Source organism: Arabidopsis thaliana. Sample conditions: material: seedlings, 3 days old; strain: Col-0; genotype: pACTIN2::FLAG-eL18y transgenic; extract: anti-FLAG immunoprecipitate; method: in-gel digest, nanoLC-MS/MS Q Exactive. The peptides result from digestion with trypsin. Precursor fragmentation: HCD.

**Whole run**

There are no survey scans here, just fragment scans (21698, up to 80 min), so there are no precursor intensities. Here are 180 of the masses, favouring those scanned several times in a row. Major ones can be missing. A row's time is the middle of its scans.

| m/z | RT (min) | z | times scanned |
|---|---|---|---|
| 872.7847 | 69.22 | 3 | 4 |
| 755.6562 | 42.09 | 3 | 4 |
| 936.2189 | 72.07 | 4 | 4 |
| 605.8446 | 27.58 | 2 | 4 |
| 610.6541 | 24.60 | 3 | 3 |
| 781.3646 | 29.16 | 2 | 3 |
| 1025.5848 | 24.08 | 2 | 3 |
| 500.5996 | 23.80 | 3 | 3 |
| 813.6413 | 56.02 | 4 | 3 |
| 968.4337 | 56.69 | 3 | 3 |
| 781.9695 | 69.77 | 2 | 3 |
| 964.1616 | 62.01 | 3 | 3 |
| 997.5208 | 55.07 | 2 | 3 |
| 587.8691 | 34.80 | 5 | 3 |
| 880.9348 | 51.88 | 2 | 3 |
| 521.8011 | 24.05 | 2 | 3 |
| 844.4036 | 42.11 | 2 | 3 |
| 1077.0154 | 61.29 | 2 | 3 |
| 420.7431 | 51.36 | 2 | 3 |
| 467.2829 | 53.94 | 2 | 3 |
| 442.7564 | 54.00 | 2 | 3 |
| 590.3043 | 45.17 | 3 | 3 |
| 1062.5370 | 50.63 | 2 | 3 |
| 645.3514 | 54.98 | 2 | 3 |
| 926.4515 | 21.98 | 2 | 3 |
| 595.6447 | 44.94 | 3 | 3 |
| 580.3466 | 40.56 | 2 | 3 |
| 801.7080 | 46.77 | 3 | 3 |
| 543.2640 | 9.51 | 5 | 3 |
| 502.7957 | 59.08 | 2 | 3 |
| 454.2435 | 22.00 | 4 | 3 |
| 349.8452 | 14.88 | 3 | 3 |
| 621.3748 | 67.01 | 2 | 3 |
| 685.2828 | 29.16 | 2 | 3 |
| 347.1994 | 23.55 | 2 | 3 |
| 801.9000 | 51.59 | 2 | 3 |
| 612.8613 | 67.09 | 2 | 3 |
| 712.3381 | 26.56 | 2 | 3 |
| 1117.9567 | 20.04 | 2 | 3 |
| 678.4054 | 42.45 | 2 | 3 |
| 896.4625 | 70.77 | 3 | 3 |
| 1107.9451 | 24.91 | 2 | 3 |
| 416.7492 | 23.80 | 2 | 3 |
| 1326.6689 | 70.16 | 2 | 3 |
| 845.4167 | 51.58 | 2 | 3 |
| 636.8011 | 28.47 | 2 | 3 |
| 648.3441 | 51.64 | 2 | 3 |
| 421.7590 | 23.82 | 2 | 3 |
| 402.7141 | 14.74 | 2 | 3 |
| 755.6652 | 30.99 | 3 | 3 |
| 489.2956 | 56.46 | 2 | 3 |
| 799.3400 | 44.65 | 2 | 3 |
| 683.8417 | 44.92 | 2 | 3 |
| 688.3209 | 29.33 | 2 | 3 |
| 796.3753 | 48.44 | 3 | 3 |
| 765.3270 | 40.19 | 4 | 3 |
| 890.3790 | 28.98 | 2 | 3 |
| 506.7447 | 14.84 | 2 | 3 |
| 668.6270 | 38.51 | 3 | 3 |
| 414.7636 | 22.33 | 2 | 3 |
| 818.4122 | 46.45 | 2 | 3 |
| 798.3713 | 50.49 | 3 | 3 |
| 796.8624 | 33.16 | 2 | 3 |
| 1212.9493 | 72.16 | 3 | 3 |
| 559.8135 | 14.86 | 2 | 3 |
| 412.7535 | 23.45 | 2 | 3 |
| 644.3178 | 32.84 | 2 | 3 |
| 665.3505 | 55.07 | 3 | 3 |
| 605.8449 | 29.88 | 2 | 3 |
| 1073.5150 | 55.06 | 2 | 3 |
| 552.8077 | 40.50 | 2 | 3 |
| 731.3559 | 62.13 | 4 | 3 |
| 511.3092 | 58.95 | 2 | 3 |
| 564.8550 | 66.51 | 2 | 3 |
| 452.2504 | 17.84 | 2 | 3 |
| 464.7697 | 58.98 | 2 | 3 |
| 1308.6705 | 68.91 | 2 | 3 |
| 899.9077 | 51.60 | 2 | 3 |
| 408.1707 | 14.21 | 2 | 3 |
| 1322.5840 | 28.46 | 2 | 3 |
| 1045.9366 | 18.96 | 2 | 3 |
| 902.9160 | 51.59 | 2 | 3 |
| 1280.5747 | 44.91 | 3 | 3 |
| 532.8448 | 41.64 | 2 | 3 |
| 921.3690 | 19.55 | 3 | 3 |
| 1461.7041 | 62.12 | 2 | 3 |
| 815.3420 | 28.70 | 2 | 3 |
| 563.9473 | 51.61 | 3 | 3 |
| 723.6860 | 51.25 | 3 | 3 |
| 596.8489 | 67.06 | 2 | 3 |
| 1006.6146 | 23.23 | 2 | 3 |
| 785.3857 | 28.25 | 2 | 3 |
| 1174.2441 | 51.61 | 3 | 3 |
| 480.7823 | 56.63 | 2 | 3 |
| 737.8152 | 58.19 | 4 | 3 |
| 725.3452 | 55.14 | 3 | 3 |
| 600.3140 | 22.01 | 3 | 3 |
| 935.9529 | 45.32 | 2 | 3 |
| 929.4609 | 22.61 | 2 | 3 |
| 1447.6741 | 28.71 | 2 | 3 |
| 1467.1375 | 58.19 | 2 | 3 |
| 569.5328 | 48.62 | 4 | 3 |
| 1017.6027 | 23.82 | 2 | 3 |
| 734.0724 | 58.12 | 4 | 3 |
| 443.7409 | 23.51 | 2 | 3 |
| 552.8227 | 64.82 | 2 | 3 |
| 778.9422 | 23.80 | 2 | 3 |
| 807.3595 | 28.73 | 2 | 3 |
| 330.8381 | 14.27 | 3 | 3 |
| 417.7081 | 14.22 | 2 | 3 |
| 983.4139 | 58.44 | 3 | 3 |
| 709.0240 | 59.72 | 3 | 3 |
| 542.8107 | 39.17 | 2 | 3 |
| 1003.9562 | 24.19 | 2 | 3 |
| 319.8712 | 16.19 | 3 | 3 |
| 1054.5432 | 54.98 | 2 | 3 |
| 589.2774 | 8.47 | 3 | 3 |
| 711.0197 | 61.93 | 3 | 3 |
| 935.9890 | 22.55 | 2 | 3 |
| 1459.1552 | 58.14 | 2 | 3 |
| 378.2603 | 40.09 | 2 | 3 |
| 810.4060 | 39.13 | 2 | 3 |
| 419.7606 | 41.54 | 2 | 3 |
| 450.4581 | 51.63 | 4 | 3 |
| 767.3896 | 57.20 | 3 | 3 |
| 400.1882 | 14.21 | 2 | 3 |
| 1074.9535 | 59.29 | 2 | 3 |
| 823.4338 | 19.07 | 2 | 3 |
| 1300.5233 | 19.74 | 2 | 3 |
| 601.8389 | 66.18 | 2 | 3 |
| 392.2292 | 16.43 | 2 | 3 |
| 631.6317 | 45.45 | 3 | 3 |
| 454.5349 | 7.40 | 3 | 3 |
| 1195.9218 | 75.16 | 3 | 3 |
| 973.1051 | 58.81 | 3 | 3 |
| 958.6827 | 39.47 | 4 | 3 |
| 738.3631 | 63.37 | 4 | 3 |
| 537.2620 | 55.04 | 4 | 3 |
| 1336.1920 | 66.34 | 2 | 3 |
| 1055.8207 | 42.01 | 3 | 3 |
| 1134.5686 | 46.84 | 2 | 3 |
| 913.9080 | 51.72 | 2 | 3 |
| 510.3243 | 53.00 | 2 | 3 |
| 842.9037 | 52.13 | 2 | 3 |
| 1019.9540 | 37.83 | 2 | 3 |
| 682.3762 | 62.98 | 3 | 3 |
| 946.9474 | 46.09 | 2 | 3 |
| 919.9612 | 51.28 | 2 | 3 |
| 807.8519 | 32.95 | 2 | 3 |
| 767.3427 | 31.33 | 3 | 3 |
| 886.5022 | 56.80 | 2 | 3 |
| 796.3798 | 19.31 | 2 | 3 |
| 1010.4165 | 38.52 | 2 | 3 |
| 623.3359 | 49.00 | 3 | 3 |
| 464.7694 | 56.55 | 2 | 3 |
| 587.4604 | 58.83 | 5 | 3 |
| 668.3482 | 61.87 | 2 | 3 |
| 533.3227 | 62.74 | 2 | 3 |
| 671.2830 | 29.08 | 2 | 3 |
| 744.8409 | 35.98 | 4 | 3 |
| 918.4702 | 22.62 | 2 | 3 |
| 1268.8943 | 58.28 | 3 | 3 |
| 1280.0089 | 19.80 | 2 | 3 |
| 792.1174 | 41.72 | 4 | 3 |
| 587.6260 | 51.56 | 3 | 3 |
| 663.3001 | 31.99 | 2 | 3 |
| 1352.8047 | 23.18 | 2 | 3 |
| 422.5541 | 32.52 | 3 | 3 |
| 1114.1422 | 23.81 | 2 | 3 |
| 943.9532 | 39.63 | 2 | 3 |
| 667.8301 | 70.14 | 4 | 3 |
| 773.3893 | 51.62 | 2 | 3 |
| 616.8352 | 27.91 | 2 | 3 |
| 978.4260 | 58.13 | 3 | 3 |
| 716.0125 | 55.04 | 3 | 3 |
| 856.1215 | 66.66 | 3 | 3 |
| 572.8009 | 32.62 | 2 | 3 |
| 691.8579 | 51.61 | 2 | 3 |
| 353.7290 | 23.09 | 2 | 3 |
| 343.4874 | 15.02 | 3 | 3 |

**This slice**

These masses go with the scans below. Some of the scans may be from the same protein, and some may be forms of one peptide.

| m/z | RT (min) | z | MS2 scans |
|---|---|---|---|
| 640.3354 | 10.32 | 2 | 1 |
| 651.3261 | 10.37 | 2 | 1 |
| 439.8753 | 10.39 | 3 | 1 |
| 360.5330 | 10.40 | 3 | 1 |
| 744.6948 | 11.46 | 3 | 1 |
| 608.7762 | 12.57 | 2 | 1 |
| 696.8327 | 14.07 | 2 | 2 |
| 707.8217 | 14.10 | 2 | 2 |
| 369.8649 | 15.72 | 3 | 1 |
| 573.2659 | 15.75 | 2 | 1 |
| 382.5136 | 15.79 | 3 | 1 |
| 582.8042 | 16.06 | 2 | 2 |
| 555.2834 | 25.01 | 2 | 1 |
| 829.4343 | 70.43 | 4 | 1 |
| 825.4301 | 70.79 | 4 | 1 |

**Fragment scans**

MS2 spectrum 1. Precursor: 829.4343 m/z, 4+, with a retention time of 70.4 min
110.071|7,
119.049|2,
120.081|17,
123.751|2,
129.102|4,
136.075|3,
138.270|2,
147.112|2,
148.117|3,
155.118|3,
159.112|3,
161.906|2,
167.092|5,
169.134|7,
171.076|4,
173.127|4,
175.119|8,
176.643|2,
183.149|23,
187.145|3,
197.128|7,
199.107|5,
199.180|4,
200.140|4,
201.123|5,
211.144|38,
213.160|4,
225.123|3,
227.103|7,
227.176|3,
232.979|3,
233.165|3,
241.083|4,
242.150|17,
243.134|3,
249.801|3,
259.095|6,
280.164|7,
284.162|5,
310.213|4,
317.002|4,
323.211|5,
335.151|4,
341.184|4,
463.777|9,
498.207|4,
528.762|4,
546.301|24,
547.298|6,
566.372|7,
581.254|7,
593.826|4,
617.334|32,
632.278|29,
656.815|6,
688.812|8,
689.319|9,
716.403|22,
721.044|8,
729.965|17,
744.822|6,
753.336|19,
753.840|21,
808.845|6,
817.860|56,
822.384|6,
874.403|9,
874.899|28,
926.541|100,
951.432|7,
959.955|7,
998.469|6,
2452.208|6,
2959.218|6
Labelled peaks: 175.119 -> y1; 546.301 -> y5; 617.334 -> y6; 716.403 -> y7; 926.541 -> y9; 463.777 -> y9++; 498.207 -> b5; 632.278 -> b12++; 688.812 -> b13++; 753.336 -> b14++; 817.860 -> b15++; 874.403 -> b16++; 808.845 -> b15-H2O++; 169.134 -> int. VP-CO; 173.127 -> int. LS-CO; 183.149 -> int. PL-CO; 197.128 -> int. VP; 199.180 -> int. LL-CO; 201.123 -> int. LS; 211.144 -> int. PL; 213.160 -> int. LV; 225.123 -> int. LE-H2O; 227.176 -> int. LL; 241.083 -> int. EE-H2O; 242.150 -> int. LQ; 243.134 -> int. LE; 259.095 -> int. EE; 310.213 -> int. VPL; 110.071 -> H immonium; 689.319 -> b13++ M+1; 753.840 -> b14++ M+1
Possible sequences:
1) GGM[Oxidation]VHPHTSVEDLEELSTLLQVPLVAGTVNR 90%
Source protein: Eukaryotic translation initiation factor 6-2 (EIF6-2, Q9M060)

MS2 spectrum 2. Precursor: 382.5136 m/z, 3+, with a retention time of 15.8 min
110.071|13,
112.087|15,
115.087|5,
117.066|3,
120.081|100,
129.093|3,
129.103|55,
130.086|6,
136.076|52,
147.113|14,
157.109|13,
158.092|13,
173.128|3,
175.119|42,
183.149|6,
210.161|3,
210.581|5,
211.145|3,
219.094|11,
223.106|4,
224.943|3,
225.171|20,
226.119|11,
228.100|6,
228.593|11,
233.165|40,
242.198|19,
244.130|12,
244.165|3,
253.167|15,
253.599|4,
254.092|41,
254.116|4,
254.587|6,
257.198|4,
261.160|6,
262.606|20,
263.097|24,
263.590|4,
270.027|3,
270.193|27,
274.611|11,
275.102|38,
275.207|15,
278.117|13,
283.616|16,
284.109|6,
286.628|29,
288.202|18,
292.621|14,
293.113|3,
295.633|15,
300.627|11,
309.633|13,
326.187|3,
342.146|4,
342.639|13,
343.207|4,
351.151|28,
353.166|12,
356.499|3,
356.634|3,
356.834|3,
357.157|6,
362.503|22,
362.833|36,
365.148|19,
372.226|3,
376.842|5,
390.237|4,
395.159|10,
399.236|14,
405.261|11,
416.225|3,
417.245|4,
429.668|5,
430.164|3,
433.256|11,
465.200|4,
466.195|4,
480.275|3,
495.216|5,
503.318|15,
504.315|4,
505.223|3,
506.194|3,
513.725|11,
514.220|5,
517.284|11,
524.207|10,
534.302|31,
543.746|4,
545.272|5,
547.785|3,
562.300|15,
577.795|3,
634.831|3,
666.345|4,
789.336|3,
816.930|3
Labelled peaks: 175.119 -> y1; 288.202 -> y2; 417.245 -> y3; 292.621 -> y4++; 495.216 -> y7++; 270.193 -> b2; 433.256 -> b3; 562.300 -> b4; 365.148 -> b5++; 429.668 -> b6++; 157.109 -> y1-H2O; 158.092 -> y1-NH3; 399.236 -> y3-H2O; 283.616 -> y4-H2O++; 284.109 -> y4-NH3++; 430.164 -> y6-NH3++; 253.167 -> b2-NH3; 416.225 -> b3-NH3; 545.272 -> b4-NH3; 356.634 -> b5-NH3++; 242.198 -> a2; 405.261 -> a3; 534.302 -> a4; 376.842 -> parent-NH3+++; 112.087 -> R-NH3 immonium; 136.076 -> Y immonium
Possible sequences:
1) RLYEEEIR plus a calcium ion in place of two protons (+37.947 Da), site not determined 90%

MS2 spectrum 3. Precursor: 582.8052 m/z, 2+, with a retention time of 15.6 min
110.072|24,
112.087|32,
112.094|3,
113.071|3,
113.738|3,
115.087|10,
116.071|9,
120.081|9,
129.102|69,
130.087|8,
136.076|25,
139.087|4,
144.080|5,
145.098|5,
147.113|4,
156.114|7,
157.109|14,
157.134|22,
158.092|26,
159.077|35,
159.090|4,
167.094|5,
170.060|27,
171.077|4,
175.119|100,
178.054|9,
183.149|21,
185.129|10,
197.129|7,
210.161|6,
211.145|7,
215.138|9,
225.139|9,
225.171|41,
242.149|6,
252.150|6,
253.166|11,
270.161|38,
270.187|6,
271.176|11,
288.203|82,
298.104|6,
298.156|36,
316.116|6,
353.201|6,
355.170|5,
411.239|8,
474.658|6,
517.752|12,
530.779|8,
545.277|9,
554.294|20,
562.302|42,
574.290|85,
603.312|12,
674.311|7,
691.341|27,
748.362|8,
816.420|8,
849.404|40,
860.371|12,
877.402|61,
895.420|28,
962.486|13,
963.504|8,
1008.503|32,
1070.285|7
Compared with scan 2, the neutral mass is about 19.08 Da heavier. The peaks in common include scan 2's b4, y1 and y2.
Labelled peaks: 175.119 -> y1; 288.203 -> y2; 603.312 -> y4; 895.420 -> y6; 1008.503 -> y7; 562.302 -> b4; 691.341 -> b5; 877.402 -> b6; 157.109 -> y1-H2O; 158.092 -> y1-NH3; 271.176 -> y2-NH3; 253.166 -> b2-NH3; 545.277 -> b4-NH3; 674.311 -> b5-NH3; 860.371 -> b6-NH3; 574.290 -> parent-NH3++; 298.104 -> int. EE[Carbamidomethyl]-H2O; 316.116 -> int. EE[Carbamidomethyl]; 112.087 -> R-NH3 immonium; 136.076 -> Y immonium
Possible sequences:
1) RLYEEE[Carbamidomethyl]IR 65%
2) RLYEE[Carbamidomethyl]EIR 10%
Positional isomers that this scan does not fully resolve.

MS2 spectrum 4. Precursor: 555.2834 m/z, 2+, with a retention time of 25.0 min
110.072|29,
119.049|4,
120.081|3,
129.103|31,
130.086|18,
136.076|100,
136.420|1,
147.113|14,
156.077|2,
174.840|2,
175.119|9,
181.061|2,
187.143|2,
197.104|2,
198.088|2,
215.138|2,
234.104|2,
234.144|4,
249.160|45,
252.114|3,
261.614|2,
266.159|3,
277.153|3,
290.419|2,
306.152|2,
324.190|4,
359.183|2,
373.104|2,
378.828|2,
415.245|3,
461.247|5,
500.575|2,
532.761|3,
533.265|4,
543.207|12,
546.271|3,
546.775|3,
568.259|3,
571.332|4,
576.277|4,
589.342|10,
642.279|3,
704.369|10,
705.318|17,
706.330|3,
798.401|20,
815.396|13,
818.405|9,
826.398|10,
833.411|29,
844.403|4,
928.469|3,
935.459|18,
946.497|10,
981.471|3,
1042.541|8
Labelled peaks: 147.113 -> y1; 704.369 -> y6; 833.411 -> y7; 946.497 -> y8; 277.153 -> b2; 543.207 -> b4; 642.279 -> b5; 826.398 -> b7; 129.103 -> y1-H2O; 130.086 -> y1-NH3; 266.159 -> y2-H2O; 815.396 -> y7-H2O; 249.160 -> a2; 798.401 -> a7; 546.775 -> parent-NH3++; 110.072 -> H immonium; 136.076 -> Y immonium
Possible sequences:
1) YLEDVIAHK and a sodium ion in place of a proton (+21.982 Da), position not fixed by the fragments 90%
Source protein: Large ribosomal subunit protein uL22z (RPL17A, Q93VI3) (or a close relative)

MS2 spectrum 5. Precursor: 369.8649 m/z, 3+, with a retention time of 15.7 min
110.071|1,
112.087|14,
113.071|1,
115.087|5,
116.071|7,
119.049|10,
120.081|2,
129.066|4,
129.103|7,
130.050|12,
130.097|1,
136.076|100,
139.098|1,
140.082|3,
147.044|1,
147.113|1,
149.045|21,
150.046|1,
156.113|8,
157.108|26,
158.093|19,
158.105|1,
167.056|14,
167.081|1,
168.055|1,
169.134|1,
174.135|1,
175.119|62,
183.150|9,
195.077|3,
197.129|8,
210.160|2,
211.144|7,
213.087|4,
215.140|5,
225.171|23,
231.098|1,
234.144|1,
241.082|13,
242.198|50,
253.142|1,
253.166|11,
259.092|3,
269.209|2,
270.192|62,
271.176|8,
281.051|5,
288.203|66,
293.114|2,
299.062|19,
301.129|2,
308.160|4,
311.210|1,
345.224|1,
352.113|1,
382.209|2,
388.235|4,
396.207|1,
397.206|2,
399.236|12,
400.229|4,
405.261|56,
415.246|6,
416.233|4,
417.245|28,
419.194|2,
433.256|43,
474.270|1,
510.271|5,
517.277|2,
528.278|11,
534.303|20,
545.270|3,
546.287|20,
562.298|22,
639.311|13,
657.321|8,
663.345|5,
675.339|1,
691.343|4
Relative to scan 2, the neutral mass is about 37.95 Da lighter. Recurring here: that scan's b2, b3, b4, y1, y2 and y3.
Labelled peaks: 175.119 -> y1; 288.203 -> y2; 417.245 -> y3; 546.287 -> y4; 270.192 -> b2; 433.256 -> b3; 562.298 -> b4; 691.343 -> b5; 157.108 -> y1-H2O; 158.093 -> y1-NH3; 271.176 -> y2-NH3; 399.236 -> y3-H2O; 528.278 -> y4-H2O; 657.321 -> y5-H2O; 253.166 -> b2-NH3; 415.246 -> b3-H2O; 416.233 -> b3-NH3; 545.270 -> b4-NH3; 242.198 -> a2; 405.261 -> a3; 534.303 -> a4; 663.345 -> a5; 231.098 -> int. EE-CO; 241.082 -> int. EE-H2O; 259.092 -> int. EE; 293.114 -> int. YE; 112.087 -> R-NH3 immonium; 136.076 -> Y immonium
Possible sequences:
1) RLYEEEIR 99%

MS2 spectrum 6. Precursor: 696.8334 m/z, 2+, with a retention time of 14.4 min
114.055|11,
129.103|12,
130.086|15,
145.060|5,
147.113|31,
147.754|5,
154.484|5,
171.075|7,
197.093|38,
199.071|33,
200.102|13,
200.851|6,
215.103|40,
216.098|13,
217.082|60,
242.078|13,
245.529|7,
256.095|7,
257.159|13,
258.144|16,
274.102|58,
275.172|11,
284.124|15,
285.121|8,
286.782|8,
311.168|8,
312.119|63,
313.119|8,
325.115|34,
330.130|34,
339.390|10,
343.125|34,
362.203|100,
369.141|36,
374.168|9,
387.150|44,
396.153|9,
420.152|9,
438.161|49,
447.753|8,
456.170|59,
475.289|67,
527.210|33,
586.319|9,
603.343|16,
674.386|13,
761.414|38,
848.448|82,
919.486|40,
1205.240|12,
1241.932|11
Labelled peaks: 147.113 -> y1; 275.172 -> y2; 362.203 -> y3; 475.289 -> y4; 258.144 -> b2; 129.103 -> y1-H2O; 130.086 -> y1-NH3; 257.159 -> y2-H2O
Possible sequences:
1) KEESNGEGSLSQK 90%
Source protein: Protein KINESIN LIGHT CHAIN-RELATED 2 (KLCR2, Q9LII8)

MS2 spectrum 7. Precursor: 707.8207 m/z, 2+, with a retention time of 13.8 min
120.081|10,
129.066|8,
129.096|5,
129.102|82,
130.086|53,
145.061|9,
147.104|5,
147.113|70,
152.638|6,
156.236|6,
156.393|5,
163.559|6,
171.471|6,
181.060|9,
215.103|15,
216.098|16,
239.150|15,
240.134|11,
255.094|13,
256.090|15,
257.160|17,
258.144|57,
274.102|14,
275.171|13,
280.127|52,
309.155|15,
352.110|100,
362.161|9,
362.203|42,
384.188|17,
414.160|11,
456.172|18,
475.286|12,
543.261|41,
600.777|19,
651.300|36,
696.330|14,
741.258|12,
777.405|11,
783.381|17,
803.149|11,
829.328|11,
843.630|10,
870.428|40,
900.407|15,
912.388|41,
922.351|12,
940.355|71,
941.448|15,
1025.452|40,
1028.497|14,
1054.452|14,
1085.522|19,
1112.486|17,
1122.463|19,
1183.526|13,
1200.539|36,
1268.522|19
Against scan 6, the neutral mass is about 21.97 Da heavier. The peaks in common include scan 6's b2, y1, y2, y3 and y4.
Labelled peaks: 147.113 -> y1; 275.171 -> y2; 362.203 -> y3; 475.286 -> y4; 258.144 -> b2; 940.355 -> b9; 1268.522 -> b12; 129.102 -> y1-H2O; 130.086 -> y1-NH3; 257.160 -> y2-H2O; 240.134 -> b2-H2O; 922.351 -> b9-H2O; 1122.463 -> b11-H2O
Possible sequences:
1) KEESNGEGSLSQK plus a sodium ion in place of a proton (+21.982 Da), site not determined 90%
Source protein: Protein KINESIN LIGHT CHAIN-RELATED 2 (KLCR2, Q9LII8)

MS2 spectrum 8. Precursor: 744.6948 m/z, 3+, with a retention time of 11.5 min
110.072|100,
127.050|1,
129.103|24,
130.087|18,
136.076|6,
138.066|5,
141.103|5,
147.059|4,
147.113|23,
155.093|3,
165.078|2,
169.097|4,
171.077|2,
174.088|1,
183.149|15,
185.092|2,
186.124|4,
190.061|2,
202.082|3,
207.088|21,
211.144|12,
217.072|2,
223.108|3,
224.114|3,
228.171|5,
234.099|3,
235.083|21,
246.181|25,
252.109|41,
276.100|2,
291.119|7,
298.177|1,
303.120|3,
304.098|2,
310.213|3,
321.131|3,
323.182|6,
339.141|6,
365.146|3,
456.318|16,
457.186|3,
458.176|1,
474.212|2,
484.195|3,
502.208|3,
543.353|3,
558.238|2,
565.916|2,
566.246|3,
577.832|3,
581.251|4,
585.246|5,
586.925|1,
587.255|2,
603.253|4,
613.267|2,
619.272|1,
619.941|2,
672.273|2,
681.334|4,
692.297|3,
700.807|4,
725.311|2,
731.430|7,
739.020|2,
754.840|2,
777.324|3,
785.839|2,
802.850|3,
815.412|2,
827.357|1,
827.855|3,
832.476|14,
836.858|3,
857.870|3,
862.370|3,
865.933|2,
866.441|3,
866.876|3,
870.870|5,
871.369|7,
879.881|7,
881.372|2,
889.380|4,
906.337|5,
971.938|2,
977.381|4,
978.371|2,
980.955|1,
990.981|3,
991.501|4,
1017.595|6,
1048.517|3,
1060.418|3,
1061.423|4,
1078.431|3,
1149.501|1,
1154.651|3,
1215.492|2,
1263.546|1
Labelled peaks: none made
Possible sequences: no confident match

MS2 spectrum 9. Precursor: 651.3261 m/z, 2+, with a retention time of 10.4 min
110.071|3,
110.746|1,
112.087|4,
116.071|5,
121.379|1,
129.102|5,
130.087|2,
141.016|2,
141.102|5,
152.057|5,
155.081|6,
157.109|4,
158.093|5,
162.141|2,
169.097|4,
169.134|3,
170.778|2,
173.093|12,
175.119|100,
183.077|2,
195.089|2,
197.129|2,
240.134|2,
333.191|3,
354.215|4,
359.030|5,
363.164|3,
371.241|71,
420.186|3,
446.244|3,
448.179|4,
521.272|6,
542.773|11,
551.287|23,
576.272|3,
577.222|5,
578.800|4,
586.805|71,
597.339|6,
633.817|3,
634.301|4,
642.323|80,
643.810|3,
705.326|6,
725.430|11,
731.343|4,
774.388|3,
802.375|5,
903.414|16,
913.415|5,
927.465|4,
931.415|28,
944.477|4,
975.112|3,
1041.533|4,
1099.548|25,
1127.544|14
Labelled peaks: none made
Possible sequences: not identified

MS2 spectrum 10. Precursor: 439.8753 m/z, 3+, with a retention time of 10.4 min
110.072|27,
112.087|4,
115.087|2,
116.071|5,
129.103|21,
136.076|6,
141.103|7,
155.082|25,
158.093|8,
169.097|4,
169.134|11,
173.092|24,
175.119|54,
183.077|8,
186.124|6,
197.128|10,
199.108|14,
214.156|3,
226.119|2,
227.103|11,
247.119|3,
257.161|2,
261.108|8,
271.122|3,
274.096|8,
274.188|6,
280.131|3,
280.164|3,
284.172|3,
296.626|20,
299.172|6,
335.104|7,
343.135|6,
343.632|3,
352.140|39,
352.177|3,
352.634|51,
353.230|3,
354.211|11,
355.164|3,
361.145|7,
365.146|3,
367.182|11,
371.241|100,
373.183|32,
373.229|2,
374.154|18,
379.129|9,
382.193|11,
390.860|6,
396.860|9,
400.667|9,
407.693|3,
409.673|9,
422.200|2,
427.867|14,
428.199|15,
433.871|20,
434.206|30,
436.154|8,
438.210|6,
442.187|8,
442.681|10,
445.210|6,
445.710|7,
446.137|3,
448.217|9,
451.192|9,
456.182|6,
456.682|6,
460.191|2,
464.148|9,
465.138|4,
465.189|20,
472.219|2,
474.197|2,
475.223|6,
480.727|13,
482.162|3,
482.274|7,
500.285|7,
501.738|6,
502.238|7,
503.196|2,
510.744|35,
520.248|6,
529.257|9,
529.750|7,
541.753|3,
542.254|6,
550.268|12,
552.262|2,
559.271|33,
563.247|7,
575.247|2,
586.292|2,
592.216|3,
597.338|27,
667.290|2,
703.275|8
Labelled peaks: 175.119 -> y1; 274.188 -> y2; 371.241 -> y3; 186.124 -> y3++; 500.285 -> y4; 597.338 -> y5; 299.172 -> y5++; 475.223 -> y8++; 510.744 -> y9++; 559.271 -> y10++; 373.183 -> y10+++; 396.860 -> y11+++; 361.145 -> b7++; 409.673 -> b8++; 474.197 -> b9++; 158.093 -> y1-NH3; 257.161 -> y2-NH3; 353.230 -> y3-H2O; 354.211 -> y3-NH3; 482.274 -> y4-H2O; 501.738 -> y9-H2O++; 550.268 -> y10-H2O++; 183.077 -> b2-H2O; 280.131 -> b3-H2O; 703.275 -> b7-H2O; 352.140 -> b7-H2O++; 352.634 -> b7-NH3++; 400.667 -> b8-H2O++; 465.189 -> b9-H2O++; 563.247 -> b11-H2O++; 173.092 -> a2; 433.871 -> parent-H2O+++; 141.103 -> int. AP-CO; 169.097 -> int. AP; 169.134 -> int. PV-CO; 197.128 -> int. PV; 199.108 -> int. PE-CO; 226.119 -> int. PAG; 227.103 -> int. PE; 112.087 -> R-NH3 immonium; 434.206 -> parent-H2O+++ M+1; 502.238 -> y9-H2O++ M+1
Possible sequences:
1) EAPAGEKPEPVR, carrying a calcium ion in place of two protons (+37.947 Da) at an undetermined site 90%
Source protein: Small ribosomal subunit protein uS19x (RPS15D, Q9FY64)

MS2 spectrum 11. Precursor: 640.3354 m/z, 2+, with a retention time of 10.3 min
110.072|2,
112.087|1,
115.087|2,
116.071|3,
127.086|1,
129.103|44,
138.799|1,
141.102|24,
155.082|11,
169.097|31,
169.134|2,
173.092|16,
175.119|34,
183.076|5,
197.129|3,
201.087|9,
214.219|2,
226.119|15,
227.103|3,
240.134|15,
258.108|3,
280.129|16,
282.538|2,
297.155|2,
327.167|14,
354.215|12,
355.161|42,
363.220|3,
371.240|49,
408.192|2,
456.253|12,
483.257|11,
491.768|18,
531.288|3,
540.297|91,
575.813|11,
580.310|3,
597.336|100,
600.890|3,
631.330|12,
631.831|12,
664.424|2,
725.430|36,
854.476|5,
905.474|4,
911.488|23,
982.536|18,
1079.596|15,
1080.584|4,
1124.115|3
Relative to scan 10, the neutral mass is about 37.95 Da lighter. The peaks in common include that scan's y1, y3 and y5. Moved by the same mass, divided by the ion's charge: scan 10's y8++ to 456.253, y9++ to 491.768, y10++ to 540.297.
Labelled peaks: 175.119 -> y1; 371.240 -> y3; 597.336 -> y5; 725.430 -> y6; 363.220 -> y6++; 854.476 -> y7; 911.488 -> y8; 456.253 -> y8++; 982.536 -> y9; 491.768 -> y9++; 1079.596 -> y10; 540.297 -> y10++; 575.813 -> y11++; 201.087 -> b2; 354.215 -> y3-NH3; 483.257 -> y4-NH3; 580.310 -> y5-NH3; 531.288 -> y10-H2O++; 183.076 -> b2-H2O; 280.129 -> b3-H2O; 408.192 -> b5-H2O; 173.092 -> a2; 631.330 -> parent-H2O++; 631.831 -> parent-NH3++; 141.102 -> int. AP-CO; 169.097 -> int. AP; 169.134 -> int. PV-CO; 197.129 -> int. PV; 226.119 -> int. PAG; 227.103 -> int. PE; 240.134 -> int. APA; 258.108 -> int. AGE; 297.155 -> int. APAG; 355.161 -> int. PAGE; 112.087 -> R-NH3 immonium
Possible sequences:
1) EAPAGEKPEPVR 99%
Source protein: Small ribosomal subunit protein uS19x (RPS15D, Q9FY64)

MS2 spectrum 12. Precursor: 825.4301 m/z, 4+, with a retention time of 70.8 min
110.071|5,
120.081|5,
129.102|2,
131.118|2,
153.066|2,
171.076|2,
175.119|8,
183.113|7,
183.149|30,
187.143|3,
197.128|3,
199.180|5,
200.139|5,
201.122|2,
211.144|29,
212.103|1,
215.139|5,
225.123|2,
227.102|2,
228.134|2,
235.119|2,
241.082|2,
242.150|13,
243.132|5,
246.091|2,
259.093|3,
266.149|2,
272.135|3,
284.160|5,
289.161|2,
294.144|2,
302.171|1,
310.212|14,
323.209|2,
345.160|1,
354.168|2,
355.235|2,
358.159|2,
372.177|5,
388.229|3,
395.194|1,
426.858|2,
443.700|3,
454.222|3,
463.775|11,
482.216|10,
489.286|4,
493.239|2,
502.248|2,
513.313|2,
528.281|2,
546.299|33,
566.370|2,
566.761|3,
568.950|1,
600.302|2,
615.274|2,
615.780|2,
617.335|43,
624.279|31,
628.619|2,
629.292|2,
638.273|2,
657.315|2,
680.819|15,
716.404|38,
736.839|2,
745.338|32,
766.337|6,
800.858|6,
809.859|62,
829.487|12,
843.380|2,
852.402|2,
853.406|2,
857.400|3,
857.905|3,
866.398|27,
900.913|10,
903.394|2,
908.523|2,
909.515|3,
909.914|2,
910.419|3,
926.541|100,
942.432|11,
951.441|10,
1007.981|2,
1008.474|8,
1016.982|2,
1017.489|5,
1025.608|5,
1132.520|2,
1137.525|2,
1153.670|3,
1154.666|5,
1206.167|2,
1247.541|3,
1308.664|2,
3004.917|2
Against scan 1, this peptide measures about 16.02 Da lighter. The peaks in common include that scan's y1, y5, y6, y7, y9 and y9++. Moved by the same mass, divided by the ion's charge: scan 1's b12++ to 624.279, b13++ to 680.819, b14++ to 745.338, b15++ to 809.859, b16++ to 866.398.
Labelled peaks: 175.119 -> y1; 289.161 -> y2; 388.229 -> y3; 546.299 -> y5; 617.335 -> y6; 716.404 -> y7; 829.487 -> y8; 926.541 -> y9; 463.775 -> y9++; 1025.608 -> y10; 513.313 -> y10++; 1153.670 -> y11; 246.091 -> b3; 345.160 -> b4; 482.216 -> b5; 502.248 -> b10++; 1132.520 -> b11; 566.761 -> b11++; 1247.541 -> b12; 624.279 -> b12++; 680.819 -> b13++; 745.338 -> b14++; 809.859 -> b15++; 866.398 -> b16++; 909.914 -> b17++; 1016.982 -> b19++; 272.135 -> y2-NH3; 528.281 -> y5-H2O; 600.302 -> y6-NH3; 908.523 -> y9-H2O; 909.515 -> y9-NH3; 443.700 -> b9-H2O++; 493.239 -> b10-H2O++; 615.274 -> b12-H2O++; 800.858 -> b15-H2O++; 857.400 -> b16-H2O++; 900.913 -> b17-H2O++; 951.441 -> b18-H2O++; 1007.981 -> b19-H2O++; 454.222 -> a5; 183.113 -> int. LS-H2O; 183.149 -> int. PL-CO; 187.143 -> int. TL-CO; 197.128 -> int. VP; 200.139 -> int. QV-CO; 201.122 -> int. LS; 211.144 -> int. PL; 215.139 -> int. TL; 225.123 -> int. LE-H2O; 228.134 -> int. QV; 235.119 -> int. HP; 241.082 -> int. EE-H2O; 242.150 -> int. LQ; 243.132 -> int. LE; 259.093 -> int. EE; 284.160 -> int. LST-H2O; 302.171 -> int. LST; 310.212 -> int. VPL; 355.235 -> int. LLQ; 358.159 -> int. EDL; 372.177 -> int. HPH; 110.071 -> H immonium; 615.780 -> b12-H2O++ M+1; 857.905 -> b16-H2O++ M+1; 910.419 -> b17++ M+1
Possible sequences:
1) GGMVHPHTSVEDLEELSTLLQVPLVAGTVNR 99%
Source protein: Eukaryotic translation initiation factor 6-2 (EIF6-2, Q9M060)

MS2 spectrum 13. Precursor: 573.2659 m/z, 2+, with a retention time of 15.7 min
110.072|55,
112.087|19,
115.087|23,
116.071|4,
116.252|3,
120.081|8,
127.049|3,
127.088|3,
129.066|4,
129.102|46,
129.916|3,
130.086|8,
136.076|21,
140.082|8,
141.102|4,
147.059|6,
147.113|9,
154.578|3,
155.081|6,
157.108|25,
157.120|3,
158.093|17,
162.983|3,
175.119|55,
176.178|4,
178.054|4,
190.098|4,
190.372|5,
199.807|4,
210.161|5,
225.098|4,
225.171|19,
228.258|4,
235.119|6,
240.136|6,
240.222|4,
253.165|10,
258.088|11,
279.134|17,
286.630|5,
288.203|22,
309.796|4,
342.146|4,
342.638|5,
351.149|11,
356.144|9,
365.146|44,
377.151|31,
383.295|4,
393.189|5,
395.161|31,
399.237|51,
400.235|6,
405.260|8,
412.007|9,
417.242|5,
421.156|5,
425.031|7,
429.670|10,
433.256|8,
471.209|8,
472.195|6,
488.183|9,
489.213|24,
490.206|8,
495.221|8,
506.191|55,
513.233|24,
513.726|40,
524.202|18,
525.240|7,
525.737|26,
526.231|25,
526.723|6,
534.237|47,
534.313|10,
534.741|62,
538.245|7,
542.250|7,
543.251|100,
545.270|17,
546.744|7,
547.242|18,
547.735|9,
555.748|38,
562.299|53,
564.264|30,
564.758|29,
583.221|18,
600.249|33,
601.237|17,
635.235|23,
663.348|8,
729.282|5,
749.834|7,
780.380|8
The same neutral mass as scan 2, in a different charge state and at about the same time. Shared peaks include scan 2's b3, b4, b5++, b6++, y1, y2, y3 and y7++.
Labelled peaks: 175.119 -> y1; 288.203 -> y2; 417.242 -> y3; 495.221 -> y7++; 433.256 -> b3; 562.299 -> b4; 729.282 -> b5; 365.146 -> b5++; 429.670 -> b6++; 157.108 -> y1-H2O; 158.093 -> y1-NH3; 399.237 -> y3-H2O; 253.165 -> b2-NH3; 545.270 -> b4-NH3; 356.144 -> b5-H2O++; 421.156 -> b6-NH3++; 405.260 -> a3; 564.264 -> parent-H2O++; 564.758 -> parent-NH3++; 112.087 -> R-NH3 immonium; 136.076 -> Y immonium
Possible sequences:
1) RLYEEEIR and a calcium ion in place of two protons (+37.947 Da), position not fixed by the fragments 90%

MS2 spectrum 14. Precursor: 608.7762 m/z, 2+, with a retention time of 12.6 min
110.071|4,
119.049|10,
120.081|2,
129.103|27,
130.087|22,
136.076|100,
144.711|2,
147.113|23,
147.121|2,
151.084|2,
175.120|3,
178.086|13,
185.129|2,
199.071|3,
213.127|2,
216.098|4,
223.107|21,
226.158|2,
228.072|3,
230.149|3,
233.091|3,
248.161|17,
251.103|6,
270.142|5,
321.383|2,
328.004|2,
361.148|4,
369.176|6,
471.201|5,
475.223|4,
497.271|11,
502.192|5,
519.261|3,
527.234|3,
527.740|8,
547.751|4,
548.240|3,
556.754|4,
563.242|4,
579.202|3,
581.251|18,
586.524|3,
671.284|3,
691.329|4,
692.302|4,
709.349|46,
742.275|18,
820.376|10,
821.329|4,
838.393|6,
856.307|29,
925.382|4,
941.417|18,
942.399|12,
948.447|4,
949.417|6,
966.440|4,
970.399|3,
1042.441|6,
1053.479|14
Labelled peaks: 147.113 -> y1; 248.161 -> y2; 709.349 -> y6; 838.393 -> y7; 966.440 -> y8; 1053.479 -> y9; 251.103 -> b2; 742.275 -> b6; 856.307 -> b7; 129.103 -> y1-H2O; 130.087 -> y1-NH3; 230.149 -> y2-H2O; 691.329 -> y6-H2O; 820.376 -> y7-H2O; 948.447 -> y8-H2O; 949.417 -> y8-NH3; 475.223 -> y8-NH3++; 233.091 -> b2-H2O; 361.148 -> b3-H2O; 223.107 -> a2; 216.098 -> int. SQ; 563.242 -> int. PD[Cation:Na]NIT; 136.076 -> Y immonium
Possible sequences:
1) YSQEPDNITK + a sodium ion in place of a proton (+21.982 Da) (site open) 90%
Source protein: Large ribosomal subunit protein uL22z (RPL17A, Q93VI3)

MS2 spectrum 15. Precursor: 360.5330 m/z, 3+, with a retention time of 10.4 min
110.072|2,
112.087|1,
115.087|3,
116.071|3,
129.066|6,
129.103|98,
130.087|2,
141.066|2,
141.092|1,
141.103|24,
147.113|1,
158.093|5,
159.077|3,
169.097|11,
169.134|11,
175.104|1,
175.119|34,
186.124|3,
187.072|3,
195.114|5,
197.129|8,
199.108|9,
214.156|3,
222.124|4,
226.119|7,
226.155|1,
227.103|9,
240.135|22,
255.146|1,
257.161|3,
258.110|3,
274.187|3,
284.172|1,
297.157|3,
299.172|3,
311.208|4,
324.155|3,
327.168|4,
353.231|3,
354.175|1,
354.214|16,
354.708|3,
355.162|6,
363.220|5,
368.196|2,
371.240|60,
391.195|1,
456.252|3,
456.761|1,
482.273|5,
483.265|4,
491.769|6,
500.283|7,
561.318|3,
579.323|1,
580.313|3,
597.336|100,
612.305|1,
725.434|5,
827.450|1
Relative to scan 11, this peptide measures about 200.08 Da lighter. Recurring here: that scan's y1, y3, y5, y6, y6++, y8++ and y9++.
Labelled peaks: 175.119 -> y1; 274.187 -> y2; 371.240 -> y3; 186.124 -> y3++; 500.283 -> y4; 597.336 -> y5; 299.172 -> y5++; 725.434 -> y6; 363.220 -> y6++; 456.252 -> y8++; 491.769 -> y9++; 169.097 -> b2; 226.119 -> b3; 355.162 -> b4; 580.313 -> b6; 158.093 -> y1-NH3; 257.161 -> y2-NH3; 353.231 -> y3-H2O; 354.214 -> y3-NH3; 482.273 -> y4-H2O; 579.323 -> y5-H2O; 354.708 -> y6-NH3++; 141.103 -> a2; 327.168 -> a4; 129.066 -> int. AG; 159.077 -> int. GE-CO; 169.134 -> int. PV-CO; 187.072 -> int. GE; 197.129 -> int. PV; 199.108 -> int. PE-CO; 226.155 -> int. KP; 227.103 -> int. PE; 258.110 -> int. AGE; 324.155 -> int. PEP; 112.087 -> R-NH3 immonium
Possible sequences:
1) PAGEKPEPVR 99%
Source protein: Small ribosomal subunit protein uS19x (RPS15D, Q9FY64)

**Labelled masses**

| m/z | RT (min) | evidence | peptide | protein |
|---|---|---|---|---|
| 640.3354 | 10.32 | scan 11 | EAPAGEKPEPVR | RPS15D |
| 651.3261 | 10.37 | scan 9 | unassigned | - |
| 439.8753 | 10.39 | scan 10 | EAPAGEKPEPVR + a calcium ion in place of two protons (+37.947 Da) (site open) | RPS15D |
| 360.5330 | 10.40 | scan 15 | PAGEKPEPVR | RPS15D |
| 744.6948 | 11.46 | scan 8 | unassigned | - |
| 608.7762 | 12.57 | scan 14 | YSQEPDNITK and a sodium ion in place of a proton (+21.982 Da), position not fixed by the fragments | RPL17A |
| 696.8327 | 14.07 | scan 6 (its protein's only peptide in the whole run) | KEESNGEGSLSQK | KLCR2 (rests on one peptide) |
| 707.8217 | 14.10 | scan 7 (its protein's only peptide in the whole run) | KEESNGEGSLSQK and a sodium ion in place of a proton (+21.982 Da), position not fixed by the fragments | KLCR2 (rests on one peptide) |
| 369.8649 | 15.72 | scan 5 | RLYEEEIR | - |
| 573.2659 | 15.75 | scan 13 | RLYEEEIR with a calcium ion in place of two protons (+37.947 Da); the site is not settled | - |
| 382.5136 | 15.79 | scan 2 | RLYEEEIR with a calcium ion in place of two protons (+37.947 Da); the site is not settled | - |
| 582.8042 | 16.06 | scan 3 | RLYEEE[Carbamidomethyl]IR (uncertain) | - |
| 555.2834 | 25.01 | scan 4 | YLEDVIAHK and a sodium ion in place of a proton (+21.982 Da), position not fixed by the fragments | RPL17A (or a close relative) |
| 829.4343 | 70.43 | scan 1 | GGM[Oxidation]VHPHTSVEDLEELSTLLQVPLVAGTVNR | EIF6-2 |
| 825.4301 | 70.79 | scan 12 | GGMVHPHTSVEDLEELSTLLQVPLVAGTVNR | EIF6-2 |

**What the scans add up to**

- Scans 4 and 14: 2 peptides of Large ribosomal subunit protein uL22z (RPL17A, Q93VI3). These scans cover residues 4-13 and 47-55 of its 176 residues. 1 of the peptides could also come from a close relative.
- Scans 10, 11 and 15: 2 peptides of Small ribosomal subunit protein uS19x (RPS15D, Q9FY64). These scans cover residues 73-84 of its 152 residues.